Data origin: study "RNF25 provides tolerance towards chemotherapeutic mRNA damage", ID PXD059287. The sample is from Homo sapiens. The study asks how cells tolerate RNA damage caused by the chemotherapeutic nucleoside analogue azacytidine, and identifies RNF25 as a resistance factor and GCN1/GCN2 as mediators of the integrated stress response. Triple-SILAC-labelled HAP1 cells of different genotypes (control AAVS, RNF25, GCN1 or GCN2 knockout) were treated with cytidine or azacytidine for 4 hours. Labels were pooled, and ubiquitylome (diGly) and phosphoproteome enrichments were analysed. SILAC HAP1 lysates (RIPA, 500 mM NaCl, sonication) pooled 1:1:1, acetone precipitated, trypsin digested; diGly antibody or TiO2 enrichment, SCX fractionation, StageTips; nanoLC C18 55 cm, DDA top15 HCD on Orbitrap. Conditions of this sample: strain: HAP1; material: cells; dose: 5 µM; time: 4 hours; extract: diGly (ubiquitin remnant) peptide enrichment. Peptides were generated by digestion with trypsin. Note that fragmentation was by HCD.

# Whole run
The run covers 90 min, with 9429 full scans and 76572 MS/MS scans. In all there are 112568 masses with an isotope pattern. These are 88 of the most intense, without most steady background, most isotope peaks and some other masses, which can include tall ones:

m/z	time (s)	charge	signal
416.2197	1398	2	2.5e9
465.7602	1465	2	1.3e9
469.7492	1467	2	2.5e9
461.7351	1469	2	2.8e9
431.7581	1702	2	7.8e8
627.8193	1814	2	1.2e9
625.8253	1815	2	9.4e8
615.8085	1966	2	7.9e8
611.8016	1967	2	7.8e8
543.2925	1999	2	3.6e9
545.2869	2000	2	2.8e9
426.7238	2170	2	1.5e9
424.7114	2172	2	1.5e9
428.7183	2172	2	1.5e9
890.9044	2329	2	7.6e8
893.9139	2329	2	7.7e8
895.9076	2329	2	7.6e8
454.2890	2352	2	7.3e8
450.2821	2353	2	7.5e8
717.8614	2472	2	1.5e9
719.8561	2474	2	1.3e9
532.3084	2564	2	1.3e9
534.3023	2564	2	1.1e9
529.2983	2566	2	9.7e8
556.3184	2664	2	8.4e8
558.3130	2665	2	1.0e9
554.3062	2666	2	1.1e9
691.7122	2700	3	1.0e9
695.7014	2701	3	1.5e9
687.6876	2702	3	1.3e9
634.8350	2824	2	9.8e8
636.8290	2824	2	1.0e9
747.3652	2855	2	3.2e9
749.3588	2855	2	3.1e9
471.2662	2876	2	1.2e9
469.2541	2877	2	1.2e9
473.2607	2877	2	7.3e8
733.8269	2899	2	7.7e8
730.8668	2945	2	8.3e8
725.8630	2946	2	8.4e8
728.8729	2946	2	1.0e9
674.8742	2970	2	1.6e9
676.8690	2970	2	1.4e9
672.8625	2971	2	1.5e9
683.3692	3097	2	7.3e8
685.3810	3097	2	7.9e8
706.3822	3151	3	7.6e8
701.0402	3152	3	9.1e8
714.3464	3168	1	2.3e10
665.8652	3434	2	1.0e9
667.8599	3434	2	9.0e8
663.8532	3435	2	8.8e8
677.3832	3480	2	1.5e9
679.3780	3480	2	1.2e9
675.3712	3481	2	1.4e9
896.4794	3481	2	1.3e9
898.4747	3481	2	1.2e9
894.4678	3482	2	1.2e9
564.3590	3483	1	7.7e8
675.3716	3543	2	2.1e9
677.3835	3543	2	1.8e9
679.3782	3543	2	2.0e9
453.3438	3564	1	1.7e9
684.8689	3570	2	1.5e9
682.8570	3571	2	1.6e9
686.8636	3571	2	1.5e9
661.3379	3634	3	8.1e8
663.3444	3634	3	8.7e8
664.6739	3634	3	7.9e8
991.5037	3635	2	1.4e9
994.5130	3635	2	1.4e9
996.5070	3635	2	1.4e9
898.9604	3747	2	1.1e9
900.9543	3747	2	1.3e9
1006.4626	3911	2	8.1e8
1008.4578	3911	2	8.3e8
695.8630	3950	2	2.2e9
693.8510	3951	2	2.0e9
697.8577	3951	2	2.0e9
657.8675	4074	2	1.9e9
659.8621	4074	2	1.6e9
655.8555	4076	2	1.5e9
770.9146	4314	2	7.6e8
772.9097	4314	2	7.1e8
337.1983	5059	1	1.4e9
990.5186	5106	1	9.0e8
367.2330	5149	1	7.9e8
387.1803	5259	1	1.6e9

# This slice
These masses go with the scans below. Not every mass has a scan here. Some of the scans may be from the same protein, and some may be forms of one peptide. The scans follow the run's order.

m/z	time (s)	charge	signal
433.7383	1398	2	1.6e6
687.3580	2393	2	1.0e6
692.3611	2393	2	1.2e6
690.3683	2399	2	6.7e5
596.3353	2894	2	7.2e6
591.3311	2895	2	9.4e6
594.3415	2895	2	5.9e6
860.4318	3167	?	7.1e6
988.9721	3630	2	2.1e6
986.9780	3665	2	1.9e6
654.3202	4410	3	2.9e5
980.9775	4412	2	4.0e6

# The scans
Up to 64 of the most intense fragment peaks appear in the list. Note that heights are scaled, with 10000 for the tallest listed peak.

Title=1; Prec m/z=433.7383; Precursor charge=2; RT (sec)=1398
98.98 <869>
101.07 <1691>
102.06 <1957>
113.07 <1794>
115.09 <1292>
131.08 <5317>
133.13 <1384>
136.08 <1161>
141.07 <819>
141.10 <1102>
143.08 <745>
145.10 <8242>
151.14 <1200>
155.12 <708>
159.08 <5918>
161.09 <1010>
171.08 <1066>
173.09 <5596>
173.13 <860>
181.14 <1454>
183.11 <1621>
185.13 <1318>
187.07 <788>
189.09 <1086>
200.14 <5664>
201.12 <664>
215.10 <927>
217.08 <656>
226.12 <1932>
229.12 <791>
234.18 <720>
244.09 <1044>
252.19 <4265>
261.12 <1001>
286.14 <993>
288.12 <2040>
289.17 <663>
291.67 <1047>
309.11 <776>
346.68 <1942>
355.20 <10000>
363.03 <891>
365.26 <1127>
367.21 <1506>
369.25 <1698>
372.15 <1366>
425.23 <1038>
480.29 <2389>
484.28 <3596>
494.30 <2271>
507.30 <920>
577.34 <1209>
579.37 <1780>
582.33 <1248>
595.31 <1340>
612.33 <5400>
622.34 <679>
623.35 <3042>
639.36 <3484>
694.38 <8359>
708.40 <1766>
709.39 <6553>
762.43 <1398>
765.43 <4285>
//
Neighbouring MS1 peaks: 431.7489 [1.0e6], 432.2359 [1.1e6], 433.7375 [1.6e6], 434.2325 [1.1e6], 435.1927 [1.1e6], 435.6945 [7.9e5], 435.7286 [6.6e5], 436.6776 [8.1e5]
Fragment ions: 102.06: Imm-E, 145.10: a2, 173.09: b2, 181.14: y1, 226.12: b3-18, 365.26: y3, 425.23: parent-17^2, 494.30: y4, 623.35: y5, 694.38: y6, 765.43: y7
Best hit: TAAEEALR(+6.02), probability 0.99
From: Laminin subunit gamma-1 (LAMC1, P11047)

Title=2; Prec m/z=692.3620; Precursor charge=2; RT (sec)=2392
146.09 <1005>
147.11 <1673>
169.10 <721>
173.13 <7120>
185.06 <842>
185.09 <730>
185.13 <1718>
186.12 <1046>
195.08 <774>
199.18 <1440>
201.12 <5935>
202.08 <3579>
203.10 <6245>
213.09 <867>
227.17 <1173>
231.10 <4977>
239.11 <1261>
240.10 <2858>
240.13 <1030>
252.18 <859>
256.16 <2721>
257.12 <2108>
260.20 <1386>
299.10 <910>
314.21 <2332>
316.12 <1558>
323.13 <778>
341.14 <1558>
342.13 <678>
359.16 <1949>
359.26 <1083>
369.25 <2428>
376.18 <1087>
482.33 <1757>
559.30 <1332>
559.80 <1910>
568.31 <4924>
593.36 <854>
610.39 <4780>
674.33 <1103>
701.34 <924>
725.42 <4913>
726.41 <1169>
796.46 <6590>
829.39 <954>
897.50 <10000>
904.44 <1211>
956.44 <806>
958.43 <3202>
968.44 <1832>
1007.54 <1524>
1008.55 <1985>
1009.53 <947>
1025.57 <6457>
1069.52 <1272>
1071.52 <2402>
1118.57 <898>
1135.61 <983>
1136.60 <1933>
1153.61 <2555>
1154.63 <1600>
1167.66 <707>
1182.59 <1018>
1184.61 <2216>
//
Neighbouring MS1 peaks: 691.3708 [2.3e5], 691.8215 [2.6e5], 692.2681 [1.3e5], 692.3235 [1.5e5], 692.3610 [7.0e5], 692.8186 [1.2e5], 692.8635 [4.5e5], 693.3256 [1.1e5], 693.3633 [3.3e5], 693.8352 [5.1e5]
Fragment ions: 185.13: y1, 199.18: LL-28 internal, 203.10: a2, 213.09: b2-18, 227.17: LL internal, 231.10: b2, 256.16: y2, 257.12: QQ internal, 341.14: b3-18, 342.13: b3-17, 359.16: b3, 369.25: y3, 482.33: y4, 568.31: y10-18^2, 610.39: y5, 725.42: y6, 796.46: y7, 897.50: y8, 1025.57: y9, 1135.61: y10-18, 1136.60: y10-17
Best hit: TEQQTADQLLAR(+10.01), probability 0.99
From: Laminin subunit gamma-1 (LAMC1, P11047)

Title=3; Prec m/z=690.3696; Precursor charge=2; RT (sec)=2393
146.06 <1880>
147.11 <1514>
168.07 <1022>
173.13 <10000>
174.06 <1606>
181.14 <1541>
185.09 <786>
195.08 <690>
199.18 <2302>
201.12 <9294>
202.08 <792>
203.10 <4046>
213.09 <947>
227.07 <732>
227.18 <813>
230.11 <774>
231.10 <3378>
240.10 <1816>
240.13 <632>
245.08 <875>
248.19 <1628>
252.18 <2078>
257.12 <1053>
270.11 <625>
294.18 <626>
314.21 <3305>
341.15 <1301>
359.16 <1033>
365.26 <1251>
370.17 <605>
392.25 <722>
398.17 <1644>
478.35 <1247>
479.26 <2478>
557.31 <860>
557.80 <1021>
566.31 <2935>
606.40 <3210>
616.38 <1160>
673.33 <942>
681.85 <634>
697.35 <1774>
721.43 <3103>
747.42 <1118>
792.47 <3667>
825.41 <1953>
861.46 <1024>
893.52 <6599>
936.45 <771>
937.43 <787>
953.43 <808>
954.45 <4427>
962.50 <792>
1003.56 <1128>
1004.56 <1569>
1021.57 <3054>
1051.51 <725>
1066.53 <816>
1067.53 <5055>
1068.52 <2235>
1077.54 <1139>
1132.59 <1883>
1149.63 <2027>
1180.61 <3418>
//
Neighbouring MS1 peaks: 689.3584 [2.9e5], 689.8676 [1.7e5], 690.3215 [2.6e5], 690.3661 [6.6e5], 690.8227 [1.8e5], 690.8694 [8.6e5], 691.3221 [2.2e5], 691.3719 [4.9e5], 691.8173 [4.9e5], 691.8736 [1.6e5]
Compared with scan 2, this peptide measures about 3.98 Da lighter. Recurring here: that scan's b2 and b3. Shifted by that mass: scan 2's y1 to 181.14, y2 to 252.18, y3 to 365.26, y4 to 478.35, y5 to 606.40.
Fragment ions: 181.14: y1, 203.10: a2, 213.09: b2-18, 231.10: b2, 252.18: y2, 341.15: b3-18, 359.16: b3, 365.26: y3, 478.35: y4, 566.31: y10-18^2, 606.40: y5, 681.85: parent-17^2, 721.43: y6, 792.47: y7, 893.52: y8, 1003.56: y9-18, 1004.56: y9-17, 1021.57: y9, 1132.59: y10-17, 1149.63: y10
Best hit: TEQQTADQLLAR(+6.02), probability 0.99
From: Laminin subunit gamma-1 (LAMC1, P11047)

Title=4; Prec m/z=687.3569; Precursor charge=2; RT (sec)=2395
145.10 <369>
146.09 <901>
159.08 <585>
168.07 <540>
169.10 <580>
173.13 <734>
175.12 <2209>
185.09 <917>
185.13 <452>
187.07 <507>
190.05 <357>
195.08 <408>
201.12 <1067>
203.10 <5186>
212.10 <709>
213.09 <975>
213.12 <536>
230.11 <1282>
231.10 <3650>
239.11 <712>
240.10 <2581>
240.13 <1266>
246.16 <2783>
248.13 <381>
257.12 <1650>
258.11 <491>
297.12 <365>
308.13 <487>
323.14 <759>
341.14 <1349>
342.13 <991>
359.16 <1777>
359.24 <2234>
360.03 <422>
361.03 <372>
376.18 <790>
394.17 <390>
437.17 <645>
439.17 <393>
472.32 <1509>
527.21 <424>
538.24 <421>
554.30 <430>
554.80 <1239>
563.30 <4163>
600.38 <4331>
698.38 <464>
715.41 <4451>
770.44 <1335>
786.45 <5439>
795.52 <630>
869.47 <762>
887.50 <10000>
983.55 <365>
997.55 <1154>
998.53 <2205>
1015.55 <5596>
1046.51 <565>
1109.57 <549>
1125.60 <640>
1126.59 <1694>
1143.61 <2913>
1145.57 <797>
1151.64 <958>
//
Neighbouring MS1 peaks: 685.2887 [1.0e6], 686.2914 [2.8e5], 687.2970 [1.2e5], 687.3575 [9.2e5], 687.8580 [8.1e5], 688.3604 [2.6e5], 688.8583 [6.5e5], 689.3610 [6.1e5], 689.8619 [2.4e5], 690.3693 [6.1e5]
Against scan 3, this peptide measures about 6.03 Da lighter. Recurring here: that scan's b2 and b3. Shifted by that mass: scan 3's y1 to 175.12, y2 to 246.16, y3 to 359.24, y4 to 472.32, y5 to 600.38.
Fragment ions: 159.08: AD-28 internal, 175.12: y1, 185.13: LA internal, 187.07: AD internal, 203.10: a2, 212.10: QT-18 internal, 213.09: b2-18, 230.11: QT internal, 231.10: b2, 240.10: EQ-18 internal, 246.16: y2, 257.12: QQ internal, 258.11: EQ internal, 341.14: b3-18, 342.13: b3-17, 359.16: b3, 359.24: y3, 472.32: y4, 563.30: y10-18^2, 600.38: y5, 698.38: y6-17, 715.41: y6, 786.45: y7, 887.50: y8, 997.55: y9-18, 998.53: y9-17, 1015.55: y9, 1125.60: y10-18, 1126.59: y10-17, 1143.61: y10
Best hit: TEQQTADQLLAR, probability 0.99
From: Laminin subunit gamma-1 (LAMC1, P11047)

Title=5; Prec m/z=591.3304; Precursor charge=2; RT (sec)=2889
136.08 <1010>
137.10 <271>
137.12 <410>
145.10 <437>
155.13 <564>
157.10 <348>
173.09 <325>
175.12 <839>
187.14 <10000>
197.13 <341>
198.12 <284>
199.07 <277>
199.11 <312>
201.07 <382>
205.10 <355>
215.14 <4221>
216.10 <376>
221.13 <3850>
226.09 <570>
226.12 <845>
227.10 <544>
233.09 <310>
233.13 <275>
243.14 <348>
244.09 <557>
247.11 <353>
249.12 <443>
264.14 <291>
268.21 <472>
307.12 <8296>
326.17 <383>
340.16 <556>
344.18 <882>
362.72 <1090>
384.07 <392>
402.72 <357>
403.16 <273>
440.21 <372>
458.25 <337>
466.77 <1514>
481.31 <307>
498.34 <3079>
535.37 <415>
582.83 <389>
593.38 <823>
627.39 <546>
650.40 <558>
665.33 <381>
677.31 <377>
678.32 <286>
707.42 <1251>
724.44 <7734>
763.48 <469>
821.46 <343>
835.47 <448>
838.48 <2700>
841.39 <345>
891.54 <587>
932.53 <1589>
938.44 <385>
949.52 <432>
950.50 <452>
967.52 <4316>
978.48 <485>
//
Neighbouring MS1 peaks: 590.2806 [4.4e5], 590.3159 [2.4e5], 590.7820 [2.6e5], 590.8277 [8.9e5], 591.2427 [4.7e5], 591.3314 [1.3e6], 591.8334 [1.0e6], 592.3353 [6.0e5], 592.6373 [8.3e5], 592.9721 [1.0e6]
Fragment ions: 175.12: y1, 187.14: a2, 197.13: b2-18, 199.11: PE-28 internal, 215.14: b2, 216.10: EN-28 internal, 227.10: PE internal, 243.14: LE internal, 244.09: EN internal, 326.17: b3-18, 344.18: b3, 362.72: y6^2, 440.21: b4-18, 481.31: y4-17, 498.34: y4, 627.39: y5, 724.44: y6, 821.46: y7-17, 838.48: y7, 949.52: y8-18, 950.50: y8-17, 967.52: y8
Best hit: TLENPEPLLR, probability 0.99
From: TRPM8 channel-associated factor 1 (TCAF1, Q9Y4C2)

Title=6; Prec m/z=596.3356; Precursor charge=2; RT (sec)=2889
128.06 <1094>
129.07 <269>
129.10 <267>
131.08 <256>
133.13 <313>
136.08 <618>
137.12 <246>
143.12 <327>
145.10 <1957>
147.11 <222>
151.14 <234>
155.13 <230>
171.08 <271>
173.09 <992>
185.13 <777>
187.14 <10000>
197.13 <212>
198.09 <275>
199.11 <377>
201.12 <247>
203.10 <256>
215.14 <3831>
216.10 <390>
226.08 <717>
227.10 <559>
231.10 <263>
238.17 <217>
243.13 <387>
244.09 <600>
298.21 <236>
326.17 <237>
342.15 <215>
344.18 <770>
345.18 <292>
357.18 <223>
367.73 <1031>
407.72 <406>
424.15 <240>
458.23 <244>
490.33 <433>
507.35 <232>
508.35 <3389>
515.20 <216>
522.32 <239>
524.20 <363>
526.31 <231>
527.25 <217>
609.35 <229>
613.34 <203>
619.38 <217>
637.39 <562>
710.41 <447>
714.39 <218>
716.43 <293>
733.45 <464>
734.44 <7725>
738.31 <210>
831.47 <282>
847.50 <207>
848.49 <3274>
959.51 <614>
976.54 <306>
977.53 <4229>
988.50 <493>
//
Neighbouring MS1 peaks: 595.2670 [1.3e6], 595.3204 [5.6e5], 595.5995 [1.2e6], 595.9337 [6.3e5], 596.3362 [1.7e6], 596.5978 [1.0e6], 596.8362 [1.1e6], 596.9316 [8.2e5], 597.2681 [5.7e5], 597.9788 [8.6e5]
Relative to scan 5, this peptide measures about 10.01 Da heavier. The peaks in common include scan 5's b2 and b3. Moved by the same mass, divided by the ion's charge: scan 5's y1 to 185.13, y4 to 508.35, y5 to 637.39, y6 to 734.44, y6^2 to 367.73.
Fragment ions: 185.13: y1, 187.14: a2, 197.13: b2-18, 199.11: PE-28 internal, 215.14: b2, 216.10: EN-28 internal, 226.08: EN-18 internal, 227.10: PE internal, 243.13: LE internal, 244.09: EN internal, 298.21: y2, 326.17: b3-18, 344.18: b3, 357.18: LEN internal, 367.73: y6^2, 458.23: b4, 508.35: y4, 619.38: y5-18, 637.39: y5, 716.43: y6-18, 734.44: y6, 848.49: y7, 959.51: y8-18, 977.53: y8
Best hit: TLENPEPLLR(+10.01), probability 0.99
From: TRPM8 channel-associated factor 1 (TCAF1, Q9Y4C2)

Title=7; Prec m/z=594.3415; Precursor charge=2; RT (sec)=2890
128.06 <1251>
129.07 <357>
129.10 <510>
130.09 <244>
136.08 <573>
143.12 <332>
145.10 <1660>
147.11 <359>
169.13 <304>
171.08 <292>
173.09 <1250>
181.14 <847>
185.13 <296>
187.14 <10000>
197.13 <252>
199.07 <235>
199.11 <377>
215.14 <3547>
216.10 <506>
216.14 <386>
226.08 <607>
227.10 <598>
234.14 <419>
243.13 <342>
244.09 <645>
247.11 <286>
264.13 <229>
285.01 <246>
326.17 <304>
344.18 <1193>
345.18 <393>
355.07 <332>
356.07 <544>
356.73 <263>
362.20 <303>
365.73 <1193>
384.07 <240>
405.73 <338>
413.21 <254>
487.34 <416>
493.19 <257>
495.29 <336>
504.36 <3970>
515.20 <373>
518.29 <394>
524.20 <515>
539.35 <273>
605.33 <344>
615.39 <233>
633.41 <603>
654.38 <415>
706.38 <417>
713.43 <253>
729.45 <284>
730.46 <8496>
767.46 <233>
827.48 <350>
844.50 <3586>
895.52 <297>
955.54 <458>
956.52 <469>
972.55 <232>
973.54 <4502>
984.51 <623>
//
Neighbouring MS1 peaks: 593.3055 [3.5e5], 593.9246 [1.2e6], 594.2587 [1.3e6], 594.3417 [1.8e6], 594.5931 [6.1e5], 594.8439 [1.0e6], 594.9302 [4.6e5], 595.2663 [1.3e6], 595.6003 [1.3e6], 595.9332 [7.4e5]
Against scan 5, the neutral mass is about 6.02 Da heavier. The peaks in common include that scan's b2 and b3. Shifted by that mass, divided by the ion's charge: scan 5's y1 to 181.14, y4 to 504.36, y6 to 730.46, y6^2 to 365.73, y7 to 844.50.
Fragment ions: 181.14: y1, 187.14: a2, 197.13: b2-18, 199.11: PE-28 internal, 215.14: b2, 216.10: EN-28 internal, 226.08: EN-18 internal, 227.10: PE internal, 243.13: LE internal, 244.09: EN internal, 326.17: b3-18, 344.18: b3, 356.73: y6-18^2, 365.73: y6^2, 487.34: y4-17, 504.36: y4, 615.39: y5-18, 713.43: y6-17, 730.46: y6, 827.48: y7-17, 844.50: y7, 955.54: y8-18, 956.52: y8-17, 973.54: y8
Best hit: TLENPEPLLR(+6.02), probability 0.99
From: TRPM8 channel-associated factor 1 (TCAF1, Q9Y4C2)

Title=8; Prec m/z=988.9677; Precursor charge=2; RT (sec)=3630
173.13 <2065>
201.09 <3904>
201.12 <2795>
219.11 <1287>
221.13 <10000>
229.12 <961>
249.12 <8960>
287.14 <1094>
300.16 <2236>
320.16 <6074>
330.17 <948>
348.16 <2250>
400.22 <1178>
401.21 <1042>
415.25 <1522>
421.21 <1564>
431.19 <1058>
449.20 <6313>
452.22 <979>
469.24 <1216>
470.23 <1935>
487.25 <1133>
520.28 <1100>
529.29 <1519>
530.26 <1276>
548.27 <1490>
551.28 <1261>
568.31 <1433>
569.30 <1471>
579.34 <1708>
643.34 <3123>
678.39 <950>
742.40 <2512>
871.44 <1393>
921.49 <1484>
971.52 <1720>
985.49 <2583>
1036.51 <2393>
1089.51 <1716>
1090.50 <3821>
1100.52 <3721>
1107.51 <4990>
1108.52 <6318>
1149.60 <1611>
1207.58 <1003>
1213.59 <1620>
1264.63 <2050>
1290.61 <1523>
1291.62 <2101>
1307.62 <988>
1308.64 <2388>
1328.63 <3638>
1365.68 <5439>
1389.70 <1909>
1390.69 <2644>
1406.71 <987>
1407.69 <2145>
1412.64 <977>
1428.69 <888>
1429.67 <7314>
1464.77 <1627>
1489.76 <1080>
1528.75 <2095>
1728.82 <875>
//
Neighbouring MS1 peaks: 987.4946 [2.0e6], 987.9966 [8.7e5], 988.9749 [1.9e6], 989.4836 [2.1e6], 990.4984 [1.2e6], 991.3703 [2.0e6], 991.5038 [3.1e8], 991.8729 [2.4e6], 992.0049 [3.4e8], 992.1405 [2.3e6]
Fragment ions: 173.13: VT-28 internal, 201.09: AE internal, 201.12: VT internal, 219.11: FA internal, 221.13: a2, 229.12: EV internal, 249.12: b2, 300.16: AEV internal, 320.16: b3, 348.16: FAE internal, 415.25: y3, 421.21: a4, 431.19: b4-18, 449.20: b4, 520.28: a5, 529.29: y4, 530.26: b5-18, 548.27: b5, 579.34: y5-64, 643.34: y5, 742.40: y6, 871.44: y7, 921.49: y8-64, 985.49: y8, 1036.51: y9-64, 1100.52: y9, 1149.60: y10-64, 1213.59: y10, 1264.63: y11-64, 1328.63: y11, 1365.68: y12-64, 1412.64: y12-17, 1429.67: y12, 1528.75: y13, 1728.82: y15
Best hit: TFAEVTDLDNEVNNM(+15.99)LK(+8.01), probability 0.99
From: Laminin subunit gamma-1 (LAMC1, P11047)

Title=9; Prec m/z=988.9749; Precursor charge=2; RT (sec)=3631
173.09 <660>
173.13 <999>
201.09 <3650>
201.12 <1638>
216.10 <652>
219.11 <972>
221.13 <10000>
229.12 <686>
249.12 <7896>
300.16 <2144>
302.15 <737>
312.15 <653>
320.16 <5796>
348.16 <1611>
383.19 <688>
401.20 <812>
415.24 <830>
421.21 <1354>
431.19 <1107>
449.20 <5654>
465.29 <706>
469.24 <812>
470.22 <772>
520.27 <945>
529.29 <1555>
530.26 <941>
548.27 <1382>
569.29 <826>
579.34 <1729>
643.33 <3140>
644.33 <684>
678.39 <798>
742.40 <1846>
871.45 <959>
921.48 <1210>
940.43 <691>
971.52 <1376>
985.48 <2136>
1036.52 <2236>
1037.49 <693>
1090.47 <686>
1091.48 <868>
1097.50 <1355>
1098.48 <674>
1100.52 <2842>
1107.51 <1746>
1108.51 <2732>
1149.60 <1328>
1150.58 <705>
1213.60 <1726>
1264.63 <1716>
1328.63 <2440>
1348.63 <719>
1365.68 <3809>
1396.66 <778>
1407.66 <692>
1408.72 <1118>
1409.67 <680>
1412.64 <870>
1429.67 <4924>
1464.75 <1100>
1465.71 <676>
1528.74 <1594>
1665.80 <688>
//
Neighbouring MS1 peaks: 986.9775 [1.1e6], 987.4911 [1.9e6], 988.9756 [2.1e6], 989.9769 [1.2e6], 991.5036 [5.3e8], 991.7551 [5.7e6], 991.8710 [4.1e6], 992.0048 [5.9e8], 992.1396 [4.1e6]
The same precursor as scan 8 and at about the same time. Shared peaks include scan 8's y6, y7, y8, y9, y10, y11, y12 and y13.
Fragment ions: 173.09: AE-28 internal, 173.13: VT-28 internal, 201.09: AE internal, 201.12: VT internal, 219.11: FA internal, 221.13: a2, 229.12: EV internal, 249.12: b2, 300.16: AEV internal, 320.16: b3, 348.16: FAE internal, 401.20: AEVT internal, 415.24: y3, 421.21: a4, 431.19: b4-18, 449.20: b4, 465.29: y4-64, 529.29: y4, 530.26: b5-18, 548.27: b5, 579.34: y5-64, 643.33: y5, 742.40: y6, 871.45: y7, 985.48: y8, 1036.52: y9-64, 1100.52: y9, 1149.60: y10-64, 1213.60: y10, 1264.63: y11-64, 1328.63: y11, 1365.68: y12-64, 1412.64: y12-17, 1429.67: y12, 1464.75: y13-64, 1528.74: y13
Best hit: TFAEVTDLDNEVNNM(+15.99)LK(+8.01), probability 0.99
From: Laminin subunit gamma-1 (LAMC1, P11047)

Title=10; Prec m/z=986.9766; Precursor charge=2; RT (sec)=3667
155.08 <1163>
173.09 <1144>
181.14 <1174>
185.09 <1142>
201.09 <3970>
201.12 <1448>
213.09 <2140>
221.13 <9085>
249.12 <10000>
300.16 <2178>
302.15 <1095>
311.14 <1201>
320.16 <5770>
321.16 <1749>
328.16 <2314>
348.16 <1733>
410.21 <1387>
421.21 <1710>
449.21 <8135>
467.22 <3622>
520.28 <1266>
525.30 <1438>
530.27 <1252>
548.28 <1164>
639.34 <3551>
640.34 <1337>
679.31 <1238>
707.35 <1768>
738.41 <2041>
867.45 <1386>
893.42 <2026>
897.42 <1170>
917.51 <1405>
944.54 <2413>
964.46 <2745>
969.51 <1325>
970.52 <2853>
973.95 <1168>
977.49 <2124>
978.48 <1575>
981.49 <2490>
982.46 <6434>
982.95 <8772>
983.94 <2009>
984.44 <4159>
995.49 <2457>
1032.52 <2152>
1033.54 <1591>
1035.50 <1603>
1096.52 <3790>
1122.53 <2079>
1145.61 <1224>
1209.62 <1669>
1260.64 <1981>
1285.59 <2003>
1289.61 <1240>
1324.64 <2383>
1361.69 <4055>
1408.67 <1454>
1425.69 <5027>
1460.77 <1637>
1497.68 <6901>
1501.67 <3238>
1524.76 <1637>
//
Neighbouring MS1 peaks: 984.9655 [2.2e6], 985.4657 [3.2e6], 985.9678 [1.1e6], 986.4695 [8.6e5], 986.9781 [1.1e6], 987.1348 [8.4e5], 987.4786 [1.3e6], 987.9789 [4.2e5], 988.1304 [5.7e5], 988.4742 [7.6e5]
Relative to scan 8, this peptide measures about 3.98 Da lighter. Shared peaks include that scan's b2, b3, b4 and b5. Shifted by that mass: scan 8's y4 to 525.30, y5 to 639.34, y6 to 738.41, y7 to 867.45, y8 to 981.49.
Fragment ions: 221.13: a2, 249.12: b2, 300.16: AEV internal, 302.15: b3-18, 320.16: b3, 328.16: VNN internal, 348.16: FAE internal, 421.21: a4, 449.21: b4, 520.28: a5, 525.30: y4, 530.27: b5-18, 548.28: b5, 639.34: y5, 738.41: y6, 867.45: y7, 917.51: y8-64, 964.46: y8-17, 978.48: parent-17^2, 981.49: y8, 1096.52: y9, 1145.61: y10-64, 1209.62: y10, 1260.64: y11-64, 1324.64: y11, 1361.69: y12-64, 1408.67: y12-17, 1425.69: y12, 1524.76: y13
Best hit: TFAEVTDLDNEVNNM(+15.99)LK(+4.03), probability 0.99
From: Laminin subunit gamma-1 (LAMC1, P11047)

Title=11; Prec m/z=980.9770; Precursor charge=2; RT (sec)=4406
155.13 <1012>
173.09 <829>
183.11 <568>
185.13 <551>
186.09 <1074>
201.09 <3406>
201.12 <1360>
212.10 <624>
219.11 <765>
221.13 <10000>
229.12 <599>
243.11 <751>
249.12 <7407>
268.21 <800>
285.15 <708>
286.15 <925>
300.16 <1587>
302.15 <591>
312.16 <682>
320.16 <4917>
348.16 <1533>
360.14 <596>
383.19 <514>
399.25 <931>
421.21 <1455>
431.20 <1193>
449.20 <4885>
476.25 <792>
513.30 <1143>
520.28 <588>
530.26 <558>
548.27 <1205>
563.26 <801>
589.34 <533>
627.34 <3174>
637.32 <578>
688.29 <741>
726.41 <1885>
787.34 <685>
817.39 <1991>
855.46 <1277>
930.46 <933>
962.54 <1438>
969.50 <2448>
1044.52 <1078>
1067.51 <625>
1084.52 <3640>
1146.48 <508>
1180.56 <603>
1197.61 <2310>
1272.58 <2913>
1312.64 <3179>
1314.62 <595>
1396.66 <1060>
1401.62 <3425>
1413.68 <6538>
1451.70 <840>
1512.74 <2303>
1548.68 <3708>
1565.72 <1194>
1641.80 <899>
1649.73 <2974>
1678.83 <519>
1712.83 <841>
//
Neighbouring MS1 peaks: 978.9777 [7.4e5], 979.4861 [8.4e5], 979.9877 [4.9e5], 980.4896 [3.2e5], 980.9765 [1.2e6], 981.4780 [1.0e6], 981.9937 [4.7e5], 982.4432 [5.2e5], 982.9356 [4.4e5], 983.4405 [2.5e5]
Against scan 8, this peptide measures about 15.98 Da lighter. Shared peaks include that scan's b2, b3, b4 and b5. Moved by the same mass: that scan's y6 to 726.41, y7 to 855.46, y8 to 969.50, y9 to 1084.52, y10 to 1197.61.
Fragment ions: 155.13: y1, 173.09: AE-28 internal, 183.11: VT-18 internal, 201.09: AE internal, 201.12: VT internal, 219.11: FA internal, 221.13: a2, 229.12: EV internal, 249.12: b2, 268.21: y2, 300.16: AEV internal, 302.15: b3-18, 320.16: b3, 348.16: FAE internal, 399.25: y3, 431.20: b4-18, 449.20: b4, 476.25: y8-18^2, 513.30: y4, 520.28: a5, 530.26: b5-18, 548.27: b5, 627.34: y5, 726.41: y6, 855.46: y7, 969.50: y8, 1084.52: y9, 1197.61: y10, 1312.64: y11, 1396.66: y12-17, 1413.68: y12, 1512.74: y13, 1641.80: y14, 1712.83: y15
Best hit: TFAEVTDLDNEVNNMLK(+8.01), probability 0.99
From: Laminin subunit gamma-1 (LAMC1, P11047)

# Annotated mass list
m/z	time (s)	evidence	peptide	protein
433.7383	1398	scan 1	TAAEEALR(+6.02)	LAMC1
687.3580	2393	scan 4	TEQQTADQLLAR	LAMC1
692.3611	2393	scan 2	TEQQTADQLLAR(+10.01)	LAMC1
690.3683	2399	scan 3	TEQQTADQLLAR(+6.02)	LAMC1
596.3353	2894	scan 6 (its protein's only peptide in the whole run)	TLENPEPLLR(+10.01)	TCAF1 (rests on one peptide)
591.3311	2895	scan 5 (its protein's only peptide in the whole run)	TLENPEPLLR	TCAF1 (rests on one peptide)
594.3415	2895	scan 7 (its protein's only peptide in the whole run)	TLENPEPLLR(+6.02)	TCAF1 (rests on one peptide)
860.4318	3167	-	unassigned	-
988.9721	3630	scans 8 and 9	TFAEVTDLDNEVNNM(+15.99)LK(+8.01)	LAMC1
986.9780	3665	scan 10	TFAEVTDLDNEVNNM(+15.99)LK(+4.03)	LAMC1
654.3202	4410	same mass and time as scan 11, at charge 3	TFAEVTDLDNEVNNMLK(+8.01)	LAMC1
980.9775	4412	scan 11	TFAEVTDLDNEVNNMLK(+8.01)	LAMC1

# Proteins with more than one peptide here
- Scans 1, 2, 3, 4, 8, 9, 10 and 11: 3 peptides of Laminin subunit gamma-1 (LAMC1, P11047). These scans cover residues 1330-1341, 1382-1389 and 1450-1466 of its 1609 residues.